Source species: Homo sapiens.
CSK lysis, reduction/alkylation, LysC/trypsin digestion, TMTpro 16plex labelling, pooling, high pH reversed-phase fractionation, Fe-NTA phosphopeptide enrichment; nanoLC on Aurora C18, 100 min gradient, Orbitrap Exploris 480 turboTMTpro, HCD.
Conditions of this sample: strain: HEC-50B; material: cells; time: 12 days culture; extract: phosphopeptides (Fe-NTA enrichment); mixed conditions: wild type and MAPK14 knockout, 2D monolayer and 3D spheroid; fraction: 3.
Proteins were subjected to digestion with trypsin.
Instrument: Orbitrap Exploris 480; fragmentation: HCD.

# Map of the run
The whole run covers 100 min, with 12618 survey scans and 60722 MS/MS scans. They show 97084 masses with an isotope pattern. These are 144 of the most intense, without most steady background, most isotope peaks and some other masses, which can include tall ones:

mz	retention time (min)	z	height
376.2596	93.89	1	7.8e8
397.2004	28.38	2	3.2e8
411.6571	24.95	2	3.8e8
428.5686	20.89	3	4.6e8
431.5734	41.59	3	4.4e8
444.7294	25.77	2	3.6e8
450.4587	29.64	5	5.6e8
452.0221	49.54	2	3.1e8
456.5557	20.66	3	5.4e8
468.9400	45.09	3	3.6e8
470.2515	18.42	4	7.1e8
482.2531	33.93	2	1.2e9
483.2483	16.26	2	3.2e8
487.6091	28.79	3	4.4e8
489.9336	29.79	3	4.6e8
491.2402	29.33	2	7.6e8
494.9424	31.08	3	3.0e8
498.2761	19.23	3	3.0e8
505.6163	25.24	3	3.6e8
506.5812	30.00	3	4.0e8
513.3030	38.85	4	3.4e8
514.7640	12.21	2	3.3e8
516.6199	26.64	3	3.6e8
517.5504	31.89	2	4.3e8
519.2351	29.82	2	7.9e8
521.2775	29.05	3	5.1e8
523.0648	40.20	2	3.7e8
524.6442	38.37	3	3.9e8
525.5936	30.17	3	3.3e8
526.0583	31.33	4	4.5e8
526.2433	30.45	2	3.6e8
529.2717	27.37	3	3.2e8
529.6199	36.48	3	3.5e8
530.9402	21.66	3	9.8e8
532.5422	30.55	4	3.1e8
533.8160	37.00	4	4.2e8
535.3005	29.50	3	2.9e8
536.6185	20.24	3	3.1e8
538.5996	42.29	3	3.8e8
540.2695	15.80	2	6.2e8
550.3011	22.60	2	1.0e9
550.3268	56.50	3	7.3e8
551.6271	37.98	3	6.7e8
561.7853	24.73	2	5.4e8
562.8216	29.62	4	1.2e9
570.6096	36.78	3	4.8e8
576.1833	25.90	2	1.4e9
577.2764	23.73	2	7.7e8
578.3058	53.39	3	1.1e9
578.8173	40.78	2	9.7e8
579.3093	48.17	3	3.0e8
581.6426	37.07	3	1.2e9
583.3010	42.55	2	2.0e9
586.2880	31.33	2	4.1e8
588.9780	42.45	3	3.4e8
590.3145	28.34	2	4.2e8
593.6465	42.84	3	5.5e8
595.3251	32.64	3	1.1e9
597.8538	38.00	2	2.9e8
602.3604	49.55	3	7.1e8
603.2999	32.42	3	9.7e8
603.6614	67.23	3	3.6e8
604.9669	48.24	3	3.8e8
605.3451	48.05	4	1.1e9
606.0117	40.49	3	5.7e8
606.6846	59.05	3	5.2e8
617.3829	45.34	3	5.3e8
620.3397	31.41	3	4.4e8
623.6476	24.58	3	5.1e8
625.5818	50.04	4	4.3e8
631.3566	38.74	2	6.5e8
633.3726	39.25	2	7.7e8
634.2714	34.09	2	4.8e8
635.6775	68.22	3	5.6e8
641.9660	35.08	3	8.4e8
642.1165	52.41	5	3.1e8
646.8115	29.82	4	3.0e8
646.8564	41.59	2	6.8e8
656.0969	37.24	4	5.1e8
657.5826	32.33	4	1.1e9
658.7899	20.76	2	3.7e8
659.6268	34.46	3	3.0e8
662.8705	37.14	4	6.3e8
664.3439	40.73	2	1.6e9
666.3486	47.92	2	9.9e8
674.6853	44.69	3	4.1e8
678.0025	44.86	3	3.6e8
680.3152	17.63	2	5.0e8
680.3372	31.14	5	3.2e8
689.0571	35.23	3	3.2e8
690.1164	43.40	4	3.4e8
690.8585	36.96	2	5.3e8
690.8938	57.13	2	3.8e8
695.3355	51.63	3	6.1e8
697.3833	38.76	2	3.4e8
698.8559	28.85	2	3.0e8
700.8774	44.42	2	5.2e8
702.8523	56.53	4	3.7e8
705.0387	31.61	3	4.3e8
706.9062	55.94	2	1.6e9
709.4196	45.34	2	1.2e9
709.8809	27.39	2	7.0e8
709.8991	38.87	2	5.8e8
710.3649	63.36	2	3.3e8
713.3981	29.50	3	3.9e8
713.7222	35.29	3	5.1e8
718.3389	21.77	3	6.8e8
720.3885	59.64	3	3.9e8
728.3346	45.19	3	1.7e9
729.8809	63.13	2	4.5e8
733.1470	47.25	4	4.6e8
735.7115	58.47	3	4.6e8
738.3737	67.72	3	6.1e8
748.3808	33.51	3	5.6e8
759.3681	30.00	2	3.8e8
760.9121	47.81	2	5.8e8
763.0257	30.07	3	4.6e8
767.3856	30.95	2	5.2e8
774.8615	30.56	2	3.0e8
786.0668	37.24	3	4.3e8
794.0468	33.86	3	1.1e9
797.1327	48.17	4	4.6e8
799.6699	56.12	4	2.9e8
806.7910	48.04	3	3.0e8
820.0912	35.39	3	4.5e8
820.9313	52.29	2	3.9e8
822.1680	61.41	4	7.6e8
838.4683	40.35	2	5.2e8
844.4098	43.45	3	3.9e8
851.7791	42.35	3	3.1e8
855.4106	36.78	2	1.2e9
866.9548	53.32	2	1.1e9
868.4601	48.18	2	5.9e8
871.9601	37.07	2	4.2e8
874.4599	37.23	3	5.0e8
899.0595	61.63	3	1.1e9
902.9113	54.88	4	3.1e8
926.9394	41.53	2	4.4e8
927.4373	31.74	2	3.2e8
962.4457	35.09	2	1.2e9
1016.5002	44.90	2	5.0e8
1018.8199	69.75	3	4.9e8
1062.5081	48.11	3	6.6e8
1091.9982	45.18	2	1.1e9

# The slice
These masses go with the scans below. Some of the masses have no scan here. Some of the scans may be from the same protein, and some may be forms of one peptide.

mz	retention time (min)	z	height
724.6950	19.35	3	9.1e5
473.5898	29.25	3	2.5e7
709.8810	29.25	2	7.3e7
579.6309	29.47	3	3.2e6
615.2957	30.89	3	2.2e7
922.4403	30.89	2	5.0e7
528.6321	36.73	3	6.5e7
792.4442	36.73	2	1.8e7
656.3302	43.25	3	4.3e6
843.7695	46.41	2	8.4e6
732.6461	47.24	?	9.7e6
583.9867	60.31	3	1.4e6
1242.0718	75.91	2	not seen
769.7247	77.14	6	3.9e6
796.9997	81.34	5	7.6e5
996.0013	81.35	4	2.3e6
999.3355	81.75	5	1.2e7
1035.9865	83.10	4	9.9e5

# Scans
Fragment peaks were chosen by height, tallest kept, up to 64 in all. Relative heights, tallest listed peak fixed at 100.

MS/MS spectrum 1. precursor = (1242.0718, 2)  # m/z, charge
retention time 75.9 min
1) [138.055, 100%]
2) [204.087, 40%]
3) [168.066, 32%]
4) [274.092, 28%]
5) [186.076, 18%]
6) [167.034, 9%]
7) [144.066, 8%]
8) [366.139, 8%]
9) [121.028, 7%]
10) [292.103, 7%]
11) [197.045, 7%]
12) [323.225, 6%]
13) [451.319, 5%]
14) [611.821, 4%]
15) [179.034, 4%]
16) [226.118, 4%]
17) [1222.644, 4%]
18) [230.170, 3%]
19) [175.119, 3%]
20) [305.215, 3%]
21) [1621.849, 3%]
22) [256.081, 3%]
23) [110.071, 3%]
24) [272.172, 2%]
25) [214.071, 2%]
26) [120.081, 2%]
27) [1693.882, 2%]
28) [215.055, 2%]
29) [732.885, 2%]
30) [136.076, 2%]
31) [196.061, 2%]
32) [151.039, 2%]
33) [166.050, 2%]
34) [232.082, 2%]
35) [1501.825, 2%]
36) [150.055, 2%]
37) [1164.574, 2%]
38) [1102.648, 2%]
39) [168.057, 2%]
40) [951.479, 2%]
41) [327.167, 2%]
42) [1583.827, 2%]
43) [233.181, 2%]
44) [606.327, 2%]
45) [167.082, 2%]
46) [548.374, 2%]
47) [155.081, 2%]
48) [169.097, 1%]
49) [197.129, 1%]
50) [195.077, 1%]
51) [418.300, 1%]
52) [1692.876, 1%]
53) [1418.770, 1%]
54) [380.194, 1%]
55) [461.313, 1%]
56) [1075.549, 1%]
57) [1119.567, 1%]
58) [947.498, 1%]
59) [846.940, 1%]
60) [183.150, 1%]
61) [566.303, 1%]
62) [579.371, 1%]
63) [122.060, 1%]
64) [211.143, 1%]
Shortlist: not identified

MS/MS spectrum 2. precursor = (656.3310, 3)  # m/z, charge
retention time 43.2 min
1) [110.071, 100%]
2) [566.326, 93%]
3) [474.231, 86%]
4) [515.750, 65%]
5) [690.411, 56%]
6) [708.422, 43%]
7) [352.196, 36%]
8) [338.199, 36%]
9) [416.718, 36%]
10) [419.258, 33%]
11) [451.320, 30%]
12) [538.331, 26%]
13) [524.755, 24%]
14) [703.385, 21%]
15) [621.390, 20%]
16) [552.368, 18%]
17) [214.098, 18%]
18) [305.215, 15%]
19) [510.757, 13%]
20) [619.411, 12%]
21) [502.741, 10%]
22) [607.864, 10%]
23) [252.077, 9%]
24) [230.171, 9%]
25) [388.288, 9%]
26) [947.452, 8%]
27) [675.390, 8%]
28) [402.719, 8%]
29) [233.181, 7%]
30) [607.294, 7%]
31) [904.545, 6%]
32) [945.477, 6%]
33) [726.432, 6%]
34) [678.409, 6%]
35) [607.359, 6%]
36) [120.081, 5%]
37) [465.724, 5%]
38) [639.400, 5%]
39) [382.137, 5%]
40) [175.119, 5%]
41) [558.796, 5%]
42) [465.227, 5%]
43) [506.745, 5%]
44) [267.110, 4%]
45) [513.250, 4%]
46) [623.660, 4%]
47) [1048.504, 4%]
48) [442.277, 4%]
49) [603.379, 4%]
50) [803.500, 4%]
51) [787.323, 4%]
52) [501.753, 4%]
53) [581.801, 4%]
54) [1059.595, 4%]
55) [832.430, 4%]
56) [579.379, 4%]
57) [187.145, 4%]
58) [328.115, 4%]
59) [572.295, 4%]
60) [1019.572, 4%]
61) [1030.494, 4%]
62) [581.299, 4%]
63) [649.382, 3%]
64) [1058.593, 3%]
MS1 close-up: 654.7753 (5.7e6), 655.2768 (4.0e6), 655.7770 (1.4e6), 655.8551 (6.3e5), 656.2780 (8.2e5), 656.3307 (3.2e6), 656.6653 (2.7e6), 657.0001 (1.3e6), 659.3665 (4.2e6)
Shortlist:
* [TMTpro]-NFHEDTLS[Phospho]STK[TMTpro] (prob. 0.75)
* [TMTpro]-NFHEDTLSS[Phospho]TK[TMTpro] (prob. 0.20)
Peak identities (top candidate): 110.071 is immonium H, 566.326 is b2, 474.231 is b5(2+), 515.750 is b6-H2O(2+), 708.422 is y4-H3PO4, 352.196 is b3(2+), 416.718 is b4(2+), 419.258 is b1, 451.320 is y1, 538.331 is a2, 524.755 is b6(2+), 703.385 is b3, 621.390 is y3-H2O, 552.368 is y2, 305.215 is whole tag, 947.452 is b5, 675.390 is a3, 120.081 is immonium F, 465.724 is b5-H2O(2+) iso1, 639.400 is y3, 382.137 is internal HED, 465.227 is b5-H2O(2+), 267.110 is internal HE, 1048.504 is b6, 581.801 is b7(2+) iso1, 832.430 is b4, 572.295 is b7-H2O(2+), 1030.494 is b6-H2O, 581.299 is b7(2+)

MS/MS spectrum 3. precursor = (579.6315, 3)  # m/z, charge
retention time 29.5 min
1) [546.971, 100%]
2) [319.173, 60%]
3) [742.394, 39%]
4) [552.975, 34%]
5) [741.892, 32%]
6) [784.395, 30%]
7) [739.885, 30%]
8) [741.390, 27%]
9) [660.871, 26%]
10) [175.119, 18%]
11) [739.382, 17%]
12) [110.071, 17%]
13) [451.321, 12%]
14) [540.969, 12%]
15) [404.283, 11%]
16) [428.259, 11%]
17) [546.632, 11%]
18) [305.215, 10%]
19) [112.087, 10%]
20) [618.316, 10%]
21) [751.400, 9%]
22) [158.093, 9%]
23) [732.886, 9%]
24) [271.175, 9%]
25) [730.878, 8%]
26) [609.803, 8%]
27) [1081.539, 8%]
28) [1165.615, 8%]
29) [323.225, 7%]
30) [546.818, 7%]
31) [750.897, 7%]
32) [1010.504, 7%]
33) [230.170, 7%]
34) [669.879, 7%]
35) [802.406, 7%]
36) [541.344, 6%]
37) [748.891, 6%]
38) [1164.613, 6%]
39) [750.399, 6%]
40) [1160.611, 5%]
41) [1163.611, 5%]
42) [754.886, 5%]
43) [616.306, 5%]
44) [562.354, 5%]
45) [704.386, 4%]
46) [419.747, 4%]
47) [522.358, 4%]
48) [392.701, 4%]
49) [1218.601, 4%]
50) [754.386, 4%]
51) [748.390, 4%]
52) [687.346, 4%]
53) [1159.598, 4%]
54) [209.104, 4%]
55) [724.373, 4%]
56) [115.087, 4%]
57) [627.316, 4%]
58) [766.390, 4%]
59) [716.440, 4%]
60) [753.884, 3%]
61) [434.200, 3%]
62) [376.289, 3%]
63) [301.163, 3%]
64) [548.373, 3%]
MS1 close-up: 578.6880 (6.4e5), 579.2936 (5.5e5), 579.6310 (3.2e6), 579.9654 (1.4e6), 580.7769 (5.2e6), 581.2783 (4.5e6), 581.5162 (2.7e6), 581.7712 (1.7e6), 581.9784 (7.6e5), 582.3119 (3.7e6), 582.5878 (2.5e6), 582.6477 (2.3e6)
Shortlist:
* [TMTpro]-VHASRPAS[Phospho]LDSGR (prob. 0.99)
Peak identities: 546.971 is precursor-H3PO4(3+), 319.173 is y3, 784.395 is y8-H3PO4, 660.871 is b10-H3PO4(2+), 175.119 is y1, 110.071 is immonium H, 404.283 is b1, 428.259 is b5(2+), 305.215 is whole tag, 112.087 is immonium R-NH3, 618.316 is y12-H3PO4(2+), 158.093 is y1-NH3, 271.175 is b2(2+), 546.818 is b8-H3PO4(2+), 541.344 is b2, 616.306 is y6-H3PO4, 704.386 is b11-H3PO4(2+), 419.747 is b5-NH3(2+), 392.701 is y8-H3PO4(2+), 687.346 is y7-H3PO4, 209.104 is internal HA, 434.200 is y4, 376.289 is a1, 301.163 is y3-H2O

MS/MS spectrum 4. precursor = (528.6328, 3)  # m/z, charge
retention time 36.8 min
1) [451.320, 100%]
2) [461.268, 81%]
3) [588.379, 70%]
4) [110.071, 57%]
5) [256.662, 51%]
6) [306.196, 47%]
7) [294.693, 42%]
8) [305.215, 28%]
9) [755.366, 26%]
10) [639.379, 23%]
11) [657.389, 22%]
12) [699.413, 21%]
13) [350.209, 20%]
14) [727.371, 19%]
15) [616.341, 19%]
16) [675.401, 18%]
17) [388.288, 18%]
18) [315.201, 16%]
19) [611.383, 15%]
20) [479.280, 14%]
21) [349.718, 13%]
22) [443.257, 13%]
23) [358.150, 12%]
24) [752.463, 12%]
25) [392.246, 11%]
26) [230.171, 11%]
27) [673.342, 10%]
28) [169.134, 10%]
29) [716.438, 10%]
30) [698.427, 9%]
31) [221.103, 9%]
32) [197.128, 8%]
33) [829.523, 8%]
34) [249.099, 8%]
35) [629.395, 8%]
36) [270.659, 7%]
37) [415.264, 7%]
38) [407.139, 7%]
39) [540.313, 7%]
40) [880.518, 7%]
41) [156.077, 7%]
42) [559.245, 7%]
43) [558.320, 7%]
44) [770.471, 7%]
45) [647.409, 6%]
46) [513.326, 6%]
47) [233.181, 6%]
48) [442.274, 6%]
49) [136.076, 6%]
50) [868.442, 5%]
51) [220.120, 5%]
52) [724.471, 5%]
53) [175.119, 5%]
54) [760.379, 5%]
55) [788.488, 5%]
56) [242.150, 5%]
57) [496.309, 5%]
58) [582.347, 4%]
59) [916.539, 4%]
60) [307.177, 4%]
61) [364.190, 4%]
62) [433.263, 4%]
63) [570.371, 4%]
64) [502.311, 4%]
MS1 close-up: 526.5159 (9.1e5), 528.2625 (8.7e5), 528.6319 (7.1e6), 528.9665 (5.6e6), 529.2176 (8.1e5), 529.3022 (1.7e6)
Shortlist:
* [TMTpro]-SS[Phospho]PVLQHK[TMTpro] (prob. 0.98)
Peak identities: 451.320 is y1, 461.268 is b2-H3PO4, 588.379 is y2, 110.071 is immonium H, 294.693 is y2(2+), 305.215 is whole tag, 755.366 is b4, 657.389 is b4-H3PO4, 699.413 is y3-NH3, 350.209 is y3-NH3(2+), 727.371 is a4, 392.246 is b1, 169.134 is internal PV-CO, 716.438 is y3, 698.427 is y3-H2O, 197.128 is internal PV, 829.523 is y4, 415.264 is y4(2+), 559.245 is b2, 558.320 is b3-H3PO4, 770.471 is b5-H3PO4, 513.326 is y6(2+), 242.150 is internal LQ, 570.371 is y2-H2O

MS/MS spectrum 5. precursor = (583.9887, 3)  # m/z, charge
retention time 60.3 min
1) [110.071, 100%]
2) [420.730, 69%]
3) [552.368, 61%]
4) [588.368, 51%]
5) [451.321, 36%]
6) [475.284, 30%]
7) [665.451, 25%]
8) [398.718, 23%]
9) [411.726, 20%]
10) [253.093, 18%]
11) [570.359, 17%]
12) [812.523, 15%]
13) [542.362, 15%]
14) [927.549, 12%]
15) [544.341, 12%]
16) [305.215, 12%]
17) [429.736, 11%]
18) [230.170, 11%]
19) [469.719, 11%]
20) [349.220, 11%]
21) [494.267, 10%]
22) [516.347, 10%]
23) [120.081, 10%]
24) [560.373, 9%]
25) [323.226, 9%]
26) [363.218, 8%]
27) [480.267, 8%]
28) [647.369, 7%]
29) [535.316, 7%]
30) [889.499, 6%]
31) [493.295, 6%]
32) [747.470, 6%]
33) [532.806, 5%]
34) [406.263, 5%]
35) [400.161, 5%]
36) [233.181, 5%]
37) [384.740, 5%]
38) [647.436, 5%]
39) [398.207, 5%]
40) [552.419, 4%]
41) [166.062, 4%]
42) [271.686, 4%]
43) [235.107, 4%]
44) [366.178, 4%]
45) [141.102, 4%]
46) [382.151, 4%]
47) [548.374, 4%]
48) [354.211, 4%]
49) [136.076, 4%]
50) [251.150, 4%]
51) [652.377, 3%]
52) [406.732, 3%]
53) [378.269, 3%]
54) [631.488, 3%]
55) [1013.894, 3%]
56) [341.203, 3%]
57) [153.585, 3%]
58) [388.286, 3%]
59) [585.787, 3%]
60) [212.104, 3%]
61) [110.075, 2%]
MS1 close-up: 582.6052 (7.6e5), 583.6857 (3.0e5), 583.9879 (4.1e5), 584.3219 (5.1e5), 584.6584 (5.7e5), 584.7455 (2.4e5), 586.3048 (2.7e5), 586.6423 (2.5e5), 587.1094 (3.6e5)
Shortlist:
* [TMTpro]-TS[Phospho]IHDFLTK[TMTpro] (prob. 0.98)
Peak identities: 110.071 is immonium H, 420.730 is b5-H3PO4(2+), 552.368 is y2, 588.368 is b3-H3PO4, 451.321 is y1, 475.284 is b2-H3PO4, 665.451 is y3, 253.093 is internal HD, 812.523 is y4, 927.549 is y5, 305.215 is whole tag, 469.719 is b5(2+), 494.267 is b6-H3PO4(2+), 120.081 is immonium F, 363.218 is b4-H3PO4(2+), 532.806 is y6(2+), 406.263 is b1, 400.161 is internal HDF, 647.436 is y3-H2O, 366.178 is internal IHD, 251.150 is internal IH, 378.269 is a1

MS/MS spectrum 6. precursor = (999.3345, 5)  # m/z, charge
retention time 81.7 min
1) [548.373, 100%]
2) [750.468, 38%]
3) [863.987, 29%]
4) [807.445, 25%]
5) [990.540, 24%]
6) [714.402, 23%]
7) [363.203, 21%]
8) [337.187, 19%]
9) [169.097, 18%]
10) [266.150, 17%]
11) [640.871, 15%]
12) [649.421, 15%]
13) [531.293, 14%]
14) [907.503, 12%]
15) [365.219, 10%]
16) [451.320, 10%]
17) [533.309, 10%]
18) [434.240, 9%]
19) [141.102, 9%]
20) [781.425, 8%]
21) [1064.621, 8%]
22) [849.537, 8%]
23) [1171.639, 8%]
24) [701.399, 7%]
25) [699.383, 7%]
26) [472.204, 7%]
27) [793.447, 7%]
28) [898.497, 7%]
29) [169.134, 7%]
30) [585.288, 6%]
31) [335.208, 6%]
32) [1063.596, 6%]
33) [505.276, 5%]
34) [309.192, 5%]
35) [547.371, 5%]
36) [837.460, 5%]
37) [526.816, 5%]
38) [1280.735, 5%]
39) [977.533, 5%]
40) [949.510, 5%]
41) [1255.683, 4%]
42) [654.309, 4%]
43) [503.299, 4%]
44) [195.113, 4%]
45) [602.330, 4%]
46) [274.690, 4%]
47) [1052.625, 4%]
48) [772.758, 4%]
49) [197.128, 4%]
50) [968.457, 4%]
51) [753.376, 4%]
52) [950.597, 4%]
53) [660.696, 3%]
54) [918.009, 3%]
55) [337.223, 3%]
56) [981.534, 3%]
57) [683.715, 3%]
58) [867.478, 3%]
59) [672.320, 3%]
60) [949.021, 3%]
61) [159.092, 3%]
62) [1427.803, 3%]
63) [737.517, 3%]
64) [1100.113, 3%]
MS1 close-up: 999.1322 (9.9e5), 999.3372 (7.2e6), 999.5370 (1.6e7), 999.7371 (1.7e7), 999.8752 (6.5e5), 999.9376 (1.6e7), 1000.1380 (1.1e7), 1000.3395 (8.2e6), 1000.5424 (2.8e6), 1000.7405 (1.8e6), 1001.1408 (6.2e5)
Shortlist:
* [TMTpro]-K[TMTpro]AEDLDFWLS[Phospho]TTPPPAPAPAPAPVPSTGELSVNTVTTPK[TMTpro] (prob. 0.35)
* [TMTpro]-K[TMTpro]AEDLDFWLSTT[Phospho]PPPAPAPAPAPVPSTGELSVNTVTTPK[TMTpro] (prob. 0.30)
* [TMTpro]-K[TMTpro]AEDLDFWLST[Phospho]TPPPAPAPAPAPVPSTGELSVNTVTTPK[TMTpro] (prob. 0.15)
Peak identities (top candidate): 548.373 is y2, 750.468 is y4, 863.987 is b9(2+), 807.445 is b8(2+), 714.402 is b7(2+), 363.203 is internal PPPA, 337.187 is internal PAPA, 169.097 is internal PA, 266.150 is internal PPA, 640.871 is b6(2+), 649.421 is y3, 531.293 is internal PPPAPA, 365.219 is internal PAPV, 451.320 is y1, 533.309 is internal PAPAPV, 434.240 is internal PPAPA, 141.102 is internal PA-CO, 1064.621 is y7, 849.537 is y5, 472.204 is internal PSTGE, 898.497 is b10-H3PO4(2+), 169.134 is internal PV-CO, 585.288 is internal PSTGEL, 505.276 is internal PAPAPA, 526.816 is b4(2+), 1280.735 is b6, 195.113 is internal PP, 274.690 is y2(2+), 1052.625 is b4, 197.128 is internal PV, 918.009 is y15(2+), 949.021 is b11-H3PO4(2+), 159.092 is immonium W, 1427.803 is b7, 737.517 is b1, 1100.113 is y19(2+)

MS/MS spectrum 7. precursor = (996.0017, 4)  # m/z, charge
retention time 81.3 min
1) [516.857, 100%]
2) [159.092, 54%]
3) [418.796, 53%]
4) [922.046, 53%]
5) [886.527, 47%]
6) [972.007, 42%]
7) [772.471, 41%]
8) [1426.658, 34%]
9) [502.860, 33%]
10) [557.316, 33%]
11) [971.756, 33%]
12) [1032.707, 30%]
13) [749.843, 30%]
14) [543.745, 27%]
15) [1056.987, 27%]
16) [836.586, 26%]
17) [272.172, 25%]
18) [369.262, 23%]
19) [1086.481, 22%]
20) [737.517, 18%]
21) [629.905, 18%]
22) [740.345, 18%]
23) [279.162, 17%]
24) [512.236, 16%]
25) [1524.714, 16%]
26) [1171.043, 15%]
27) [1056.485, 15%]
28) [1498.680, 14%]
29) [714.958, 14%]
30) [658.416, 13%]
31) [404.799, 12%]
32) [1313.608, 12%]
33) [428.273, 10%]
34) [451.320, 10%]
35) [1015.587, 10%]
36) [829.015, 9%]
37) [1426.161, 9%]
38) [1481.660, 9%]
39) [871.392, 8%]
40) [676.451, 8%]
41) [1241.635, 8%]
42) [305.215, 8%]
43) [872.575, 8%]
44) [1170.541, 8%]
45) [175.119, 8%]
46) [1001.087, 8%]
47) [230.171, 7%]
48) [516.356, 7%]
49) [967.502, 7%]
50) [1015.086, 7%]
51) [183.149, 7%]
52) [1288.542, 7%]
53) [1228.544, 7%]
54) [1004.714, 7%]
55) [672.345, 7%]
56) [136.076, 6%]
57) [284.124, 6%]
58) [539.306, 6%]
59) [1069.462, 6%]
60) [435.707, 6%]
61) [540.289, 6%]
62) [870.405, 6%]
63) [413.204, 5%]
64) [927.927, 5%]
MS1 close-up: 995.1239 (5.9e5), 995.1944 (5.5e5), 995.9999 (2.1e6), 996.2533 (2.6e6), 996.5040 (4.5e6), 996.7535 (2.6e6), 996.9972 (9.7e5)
Shortlist:
* [TMTpro]-K[TMTpro]VPVPEGLDLDAWINEPLSDSES[Phospho]EDERPR (prob. 0.95)
Peak identities: 516.857 is b4(2+), 159.092 is immonium W, 418.796 is b2(2+), 922.046 is b12(2+), 886.527 is b11(2+), 772.471 is b9(2+), 557.316 is y4, 1032.707 is b4, 749.843 is y13-H3PO4(2+), 543.745 is y9-H3PO4(2+), 1056.987 is y18-H3PO4(2+) iso1, 836.586 is b2, 272.172 is y2, 369.262 is b1(2+), 1086.481 is y9-H3PO4, 737.517 is b1, 629.905 is b6(2+), 279.162 is y4(2+), 512.236 is internal PEGLD, 1171.043 is y20-H3PO4(2+) iso1, 1056.485 is y18-H3PO4(2+), 1498.680 is y13-H3PO4, 714.958 is b8(2+), 658.416 is b7(2+), 428.273 is y3, 1015.587 is b13(2+) iso1, 829.015 is b10(2+), 1426.161 is y25-H3PO4(2+), 871.392 is y15-H3PO4(2+), 305.215 is whole tag, 1170.541 is y20-H3PO4(2+), 175.119 is y1, 1015.086 is b13(2+), 1288.542 is y11-H3PO4, 1004.714 is a4, 672.345 is y5, 284.124 is internal PEG, 539.306 is y4-H2O, 435.707 is y7-H3PO4(2+), 540.289 is y4-NH3, 870.405 is y7-H3PO4, 413.204 is internal PLSD, 927.927 is y16-H3PO4(2+)

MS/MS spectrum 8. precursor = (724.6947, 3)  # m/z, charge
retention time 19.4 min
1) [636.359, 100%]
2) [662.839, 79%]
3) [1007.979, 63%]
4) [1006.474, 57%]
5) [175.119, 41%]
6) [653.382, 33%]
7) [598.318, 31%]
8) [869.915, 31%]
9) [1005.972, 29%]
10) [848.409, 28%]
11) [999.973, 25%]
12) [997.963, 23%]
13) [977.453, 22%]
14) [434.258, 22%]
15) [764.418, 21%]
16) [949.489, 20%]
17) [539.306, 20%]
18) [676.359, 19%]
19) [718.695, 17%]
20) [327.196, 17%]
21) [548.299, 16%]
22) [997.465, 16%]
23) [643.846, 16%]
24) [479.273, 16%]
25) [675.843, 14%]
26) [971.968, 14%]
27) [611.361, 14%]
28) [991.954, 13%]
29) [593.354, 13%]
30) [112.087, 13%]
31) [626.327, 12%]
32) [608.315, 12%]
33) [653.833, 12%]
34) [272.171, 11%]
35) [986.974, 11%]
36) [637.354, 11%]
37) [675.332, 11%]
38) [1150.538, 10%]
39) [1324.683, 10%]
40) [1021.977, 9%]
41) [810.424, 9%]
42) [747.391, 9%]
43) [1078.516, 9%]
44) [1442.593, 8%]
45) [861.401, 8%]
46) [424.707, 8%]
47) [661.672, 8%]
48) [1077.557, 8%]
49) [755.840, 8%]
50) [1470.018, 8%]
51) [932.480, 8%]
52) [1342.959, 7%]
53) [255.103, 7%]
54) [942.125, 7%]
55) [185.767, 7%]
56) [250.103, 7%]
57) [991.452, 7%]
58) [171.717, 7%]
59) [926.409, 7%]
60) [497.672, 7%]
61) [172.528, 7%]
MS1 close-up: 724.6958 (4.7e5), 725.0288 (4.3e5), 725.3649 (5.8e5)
Shortlist:
* [TMTpro]-ENQGDETQGQQPPQRR (prob. 0.99)
Peak identities: 636.359 is y5-NH3, 662.839 is y11(2+), 175.119 is y1, 653.382 is y5, 598.318 is y10(2+), 869.915 is y15(2+), 848.409 is b5, 977.453 is b6, 434.258 is b1, 764.418 is y6-NH3, 949.489 is y8-NH3, 539.306 is y4-NH3, 676.359 is b3, 718.695 is precursor-H2O(3+), 327.196 is y5(2+), 548.299 is b2, 479.273 is internal PPQR, 112.087 is immonium R-NH3, 653.833 is y11-H2O(2+), 1324.683 is y11, 861.401 is y15-NH3(2+), 1077.557 is y9-NH3

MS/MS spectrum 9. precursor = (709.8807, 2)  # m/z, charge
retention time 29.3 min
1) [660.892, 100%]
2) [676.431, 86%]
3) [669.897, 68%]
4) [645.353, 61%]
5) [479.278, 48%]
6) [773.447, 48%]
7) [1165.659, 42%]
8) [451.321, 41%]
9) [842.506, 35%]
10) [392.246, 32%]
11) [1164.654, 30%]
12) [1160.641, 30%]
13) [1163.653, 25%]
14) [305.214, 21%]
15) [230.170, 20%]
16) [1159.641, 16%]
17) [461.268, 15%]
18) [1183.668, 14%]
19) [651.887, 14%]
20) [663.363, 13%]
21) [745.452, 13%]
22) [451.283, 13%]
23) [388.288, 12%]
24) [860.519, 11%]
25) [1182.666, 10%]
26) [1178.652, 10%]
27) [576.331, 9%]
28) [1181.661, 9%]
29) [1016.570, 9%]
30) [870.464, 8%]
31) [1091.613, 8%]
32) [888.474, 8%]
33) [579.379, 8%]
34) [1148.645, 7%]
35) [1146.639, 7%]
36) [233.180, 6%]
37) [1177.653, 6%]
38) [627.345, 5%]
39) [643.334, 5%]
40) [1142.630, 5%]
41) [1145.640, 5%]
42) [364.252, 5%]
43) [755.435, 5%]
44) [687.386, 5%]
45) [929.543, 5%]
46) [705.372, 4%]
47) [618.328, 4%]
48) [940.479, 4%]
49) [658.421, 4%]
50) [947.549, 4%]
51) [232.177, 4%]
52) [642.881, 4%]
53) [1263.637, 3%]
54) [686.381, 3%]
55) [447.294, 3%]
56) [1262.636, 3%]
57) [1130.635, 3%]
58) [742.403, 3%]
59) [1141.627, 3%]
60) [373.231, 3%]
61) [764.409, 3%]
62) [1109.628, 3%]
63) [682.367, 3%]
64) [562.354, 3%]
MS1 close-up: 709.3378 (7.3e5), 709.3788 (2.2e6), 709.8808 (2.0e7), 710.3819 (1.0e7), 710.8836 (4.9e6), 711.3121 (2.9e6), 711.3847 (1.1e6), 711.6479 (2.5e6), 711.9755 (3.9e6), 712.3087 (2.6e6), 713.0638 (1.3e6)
Shortlist:
* [TMTpro]-SSPS[Phospho]PQK[TMTpro] (prob. 0.99)
Peak identities: 660.892 is precursor-H3PO4(2+), 676.431 is y3, 645.353 is b4-H3PO4, 479.278 is b2, 451.321 is y1, 842.506 is y5-H3PO4, 392.246 is b1, 305.214 is whole tag, 461.268 is b2-H2O, 745.452 is y4-H3PO4, 451.283 is a2, 576.331 is b3, 870.464 is b6-H3PO4, 579.379 is y2, 364.252 is a1, 929.543 is y6-H3PO4, 940.479 is y5, 658.421 is y3-H2O, 742.403 is b5-H3PO4, 373.231 is y4-H3PO4(2+), 562.354 is y2-NH3

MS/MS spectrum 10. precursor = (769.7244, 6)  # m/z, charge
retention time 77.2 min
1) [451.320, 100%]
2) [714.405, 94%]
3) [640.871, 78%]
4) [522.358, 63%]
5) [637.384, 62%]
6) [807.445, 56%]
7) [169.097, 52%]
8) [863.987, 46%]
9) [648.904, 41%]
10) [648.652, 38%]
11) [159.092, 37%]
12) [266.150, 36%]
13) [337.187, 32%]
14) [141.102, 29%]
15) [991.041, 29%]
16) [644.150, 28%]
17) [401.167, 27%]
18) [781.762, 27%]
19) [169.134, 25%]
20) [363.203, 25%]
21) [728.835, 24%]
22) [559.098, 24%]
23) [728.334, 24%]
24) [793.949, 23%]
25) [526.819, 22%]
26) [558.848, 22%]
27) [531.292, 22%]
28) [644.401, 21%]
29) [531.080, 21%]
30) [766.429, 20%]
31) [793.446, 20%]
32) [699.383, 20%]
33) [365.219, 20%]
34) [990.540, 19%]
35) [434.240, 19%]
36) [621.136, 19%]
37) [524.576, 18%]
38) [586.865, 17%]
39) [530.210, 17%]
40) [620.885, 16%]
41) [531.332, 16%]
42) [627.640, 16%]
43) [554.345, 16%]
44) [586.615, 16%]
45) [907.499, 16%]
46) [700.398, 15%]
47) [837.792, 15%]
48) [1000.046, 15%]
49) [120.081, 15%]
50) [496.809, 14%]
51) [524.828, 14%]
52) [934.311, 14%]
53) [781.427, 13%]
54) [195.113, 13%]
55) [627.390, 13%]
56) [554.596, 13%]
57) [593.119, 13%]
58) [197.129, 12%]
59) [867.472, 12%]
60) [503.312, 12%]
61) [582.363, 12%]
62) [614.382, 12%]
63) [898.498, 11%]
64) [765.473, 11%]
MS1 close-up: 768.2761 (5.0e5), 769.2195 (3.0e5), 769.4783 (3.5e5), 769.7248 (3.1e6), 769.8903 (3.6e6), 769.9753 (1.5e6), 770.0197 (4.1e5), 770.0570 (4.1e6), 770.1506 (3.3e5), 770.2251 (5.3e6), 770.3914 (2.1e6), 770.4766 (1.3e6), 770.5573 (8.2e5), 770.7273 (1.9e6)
Shortlist:
* [TMTpro]-K[TMTpro]AEDLDFWLSTT[Phospho]PPPAPAPAPAPVPSTDEC[Carbamidomethyl]EDAK[TMTpro] (prob. 0.40)
* [TMTpro]-K[TMTpro]AEDLDFWLS[Phospho]TTPPPAPAPAPAPVPSTDEC[Carbamidomethyl]EDAK[TMTpro] (prob. 0.35)
* [TMTpro]-K[TMTpro]AEDLDFWLST[Phospho]TPPPAPAPAPAPVPSTDEC[Carbamidomethyl]EDAK[TMTpro] (prob. 0.10)
Peak identities (top candidate): 451.320 is y1, 714.405 is b7(2+), 640.871 is b6(2+), 522.358 is y2, 637.384 is y3, 807.445 is b8(2+), 863.987 is b9(2+), 159.092 is immonium W, 266.150 is internal PPA, 337.187 is internal PAPA, 401.167 is internal PSTD, 363.203 is internal PPPA, 728.835 is y10(2+) iso1, 728.334 is y10(2+), 526.819 is b4(2+), 531.292 is internal PPPAPA, 766.429 is y4, 365.219 is internal PAPV, 434.240 is internal PPAPA, 530.210 is internal PSTDE, 907.499 is b10(2+), 120.081 is immonium F, 898.498 is b10-H2O(2+)

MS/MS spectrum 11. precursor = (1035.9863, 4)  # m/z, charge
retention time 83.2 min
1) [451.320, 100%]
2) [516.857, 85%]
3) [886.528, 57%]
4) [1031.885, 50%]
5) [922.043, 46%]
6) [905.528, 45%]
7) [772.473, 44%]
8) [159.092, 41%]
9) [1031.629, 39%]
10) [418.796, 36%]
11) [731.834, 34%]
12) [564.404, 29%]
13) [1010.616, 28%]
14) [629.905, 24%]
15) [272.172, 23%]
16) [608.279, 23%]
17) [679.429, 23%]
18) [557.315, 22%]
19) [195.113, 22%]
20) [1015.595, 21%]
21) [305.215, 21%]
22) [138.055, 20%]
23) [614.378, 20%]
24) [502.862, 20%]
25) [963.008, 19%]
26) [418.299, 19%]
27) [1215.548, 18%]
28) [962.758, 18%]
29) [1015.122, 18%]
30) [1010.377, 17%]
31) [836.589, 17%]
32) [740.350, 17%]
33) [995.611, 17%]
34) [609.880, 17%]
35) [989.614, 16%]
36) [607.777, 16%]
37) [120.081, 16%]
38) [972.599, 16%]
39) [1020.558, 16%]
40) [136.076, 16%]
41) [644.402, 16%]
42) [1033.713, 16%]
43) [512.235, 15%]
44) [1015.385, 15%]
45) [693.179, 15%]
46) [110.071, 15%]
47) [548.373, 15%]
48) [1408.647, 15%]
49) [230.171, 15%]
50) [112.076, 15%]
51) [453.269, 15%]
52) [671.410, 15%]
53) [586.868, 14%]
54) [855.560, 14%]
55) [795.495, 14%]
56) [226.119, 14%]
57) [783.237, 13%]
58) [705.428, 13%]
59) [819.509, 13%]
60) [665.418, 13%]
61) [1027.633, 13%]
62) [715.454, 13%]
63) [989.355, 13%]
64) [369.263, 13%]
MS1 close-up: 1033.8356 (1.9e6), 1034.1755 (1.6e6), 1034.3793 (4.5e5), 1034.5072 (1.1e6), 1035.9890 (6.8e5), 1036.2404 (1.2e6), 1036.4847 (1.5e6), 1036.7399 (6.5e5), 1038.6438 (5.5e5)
Against scan 7, the neutral mass is about 159.94 Da heavier. The peaks in common include that scan's b2(2+), b4(2+), b6(2+), b9(2+), b11(2+), b12(2+), y2 and y4.
Shortlist:
* [TMTpro]-K[TMTpro]VPVPEGLDLDAWINEPLS[Phospho]DS[Phospho]ES[Phospho]EDERPR (prob. 0.60)
Peak identities: 516.857 is b4(2+), 886.528 is b11(2+), 922.043 is b12(2+), 772.473 is b9(2+), 159.092 is immonium W, 418.796 is b2(2+), 629.905 is b6(2+), 272.172 is y2, 557.315 is y4, 305.215 is whole tag, 836.589 is b2, 512.235 is internal PEGLD, 369.263 is b1(2+)

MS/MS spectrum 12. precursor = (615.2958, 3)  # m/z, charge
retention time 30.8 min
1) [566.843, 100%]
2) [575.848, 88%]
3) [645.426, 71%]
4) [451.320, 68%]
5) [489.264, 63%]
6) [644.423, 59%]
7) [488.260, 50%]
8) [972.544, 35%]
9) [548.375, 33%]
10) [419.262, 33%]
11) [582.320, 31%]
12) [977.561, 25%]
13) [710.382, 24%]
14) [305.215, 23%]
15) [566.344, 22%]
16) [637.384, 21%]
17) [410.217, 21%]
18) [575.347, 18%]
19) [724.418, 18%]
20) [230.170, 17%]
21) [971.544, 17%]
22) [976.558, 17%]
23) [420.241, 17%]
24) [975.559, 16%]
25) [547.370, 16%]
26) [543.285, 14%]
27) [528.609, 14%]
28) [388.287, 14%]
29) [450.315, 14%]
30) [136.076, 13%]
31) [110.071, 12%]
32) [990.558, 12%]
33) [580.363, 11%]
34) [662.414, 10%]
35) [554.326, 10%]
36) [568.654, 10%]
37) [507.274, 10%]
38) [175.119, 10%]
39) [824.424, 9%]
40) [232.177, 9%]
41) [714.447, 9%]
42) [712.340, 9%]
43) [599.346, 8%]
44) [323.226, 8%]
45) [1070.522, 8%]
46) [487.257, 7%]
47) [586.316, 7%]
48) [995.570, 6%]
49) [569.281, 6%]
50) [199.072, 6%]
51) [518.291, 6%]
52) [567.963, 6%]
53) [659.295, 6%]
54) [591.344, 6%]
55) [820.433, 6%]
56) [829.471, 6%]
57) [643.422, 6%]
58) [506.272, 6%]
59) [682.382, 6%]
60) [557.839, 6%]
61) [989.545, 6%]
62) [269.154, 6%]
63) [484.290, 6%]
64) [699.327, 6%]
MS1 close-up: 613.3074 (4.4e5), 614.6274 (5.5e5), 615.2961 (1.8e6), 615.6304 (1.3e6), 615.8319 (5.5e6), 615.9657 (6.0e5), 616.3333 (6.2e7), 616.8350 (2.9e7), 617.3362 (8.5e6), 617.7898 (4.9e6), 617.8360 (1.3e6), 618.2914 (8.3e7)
Shortlist:
* [TMTpro]-NYQNS[Phospho]ESGEK[TMTpro] (prob. 0.95)
Peak identities: 451.320 is y1, 419.262 is b1, 582.320 is b2, 710.382 is b3, 305.215 is whole tag, 637.384 is y3, 724.418 is y4, 136.076 is immonium Y, 580.363 is y2, 554.326 is a2, 824.424 is b4, 682.382 is a3

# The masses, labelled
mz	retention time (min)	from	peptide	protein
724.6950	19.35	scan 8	[TMTpro]-ENQGDETQGQQPPQRR	YBX1
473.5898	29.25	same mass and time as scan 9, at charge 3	[TMTpro]-SSPS[Phospho]PQK[TMTpro]	AP3D1 (or a close relative)
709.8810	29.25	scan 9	[TMTpro]-SSPS[Phospho]PQK[TMTpro]	AP3D1 (or a close relative)
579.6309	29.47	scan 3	[TMTpro]-VHASRPAS[Phospho]LDSGR	CCDC88A
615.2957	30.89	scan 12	[TMTpro]-NYQNS[Phospho]ESGEK[TMTpro]	YBX1
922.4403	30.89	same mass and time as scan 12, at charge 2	[TMTpro]-NYQNS[Phospho]ESGEK[TMTpro]	YBX1
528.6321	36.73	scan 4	[TMTpro]-SS[Phospho]PVLQHK[TMTpro]	CCDC88A
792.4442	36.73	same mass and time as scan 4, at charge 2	[TMTpro]-SS[Phospho]PVLQHK[TMTpro]	CCDC88A
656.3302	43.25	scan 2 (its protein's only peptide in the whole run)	[TMTpro]-NFHEDTLS[Phospho]STK[TMTpro] (site uncertain)	ADRA1B (rests on one peptide)
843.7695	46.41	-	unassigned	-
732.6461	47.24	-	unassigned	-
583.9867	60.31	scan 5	[TMTpro]-TS[Phospho]IHDFLTK[TMTpro]	CCDC88A
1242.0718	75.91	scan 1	unassigned	-
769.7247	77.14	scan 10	[TMTpro]-K[TMTpro]AEDLDFWLSTT[Phospho]PPPAPAPAPAPVPSTDEC[Carbamidomethyl]EDAK[TMTpro] (site uncertain)	AP3D1
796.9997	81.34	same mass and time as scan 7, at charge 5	[TMTpro]-K[TMTpro]VPVPEGLDLDAWINEPLSDSES[Phospho]EDERPR	AP3D1 (or a close relative)
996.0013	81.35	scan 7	[TMTpro]-K[TMTpro]VPVPEGLDLDAWINEPLSDSES[Phospho]EDERPR	AP3D1 (or a close relative)
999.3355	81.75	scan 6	[TMTpro]-K[TMTpro]AEDLDFWLS[Phospho]TTPPPAPAPAPAPVPSTGELSVNTVTTPK[TMTpro] (site uncertain)	a variant or close relative of AP3D1
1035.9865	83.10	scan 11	[TMTpro]-K[TMTpro]VPVPEGLDLDAWINEPLS[Phospho]DS[Phospho]ES[Phospho]EDERPR (uncertain)	AP3D1 (or a close relative), if the peptide is right

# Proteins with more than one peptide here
- Scans 3, 4 and 5: 3 peptides of Girdin (CCDC88A, Q3V6T2). These scans cover residues 1580-1592, 1652-1659 and 1819-1827 of its 1871 residues.
- Scans 6, 7, 9 and 10: 4 peptides of Isoform 2 of AP-3 complex subunit delta-1 (AP3D1, O14617-2) or of its close relatives. Scan 11 may belong here too.
- Scans 8 and 12: 2 peptides of Y-box-binding protein 1 (YBX1, P67809). These scans cover residues 161-170 and 265-280 of its 324 residues.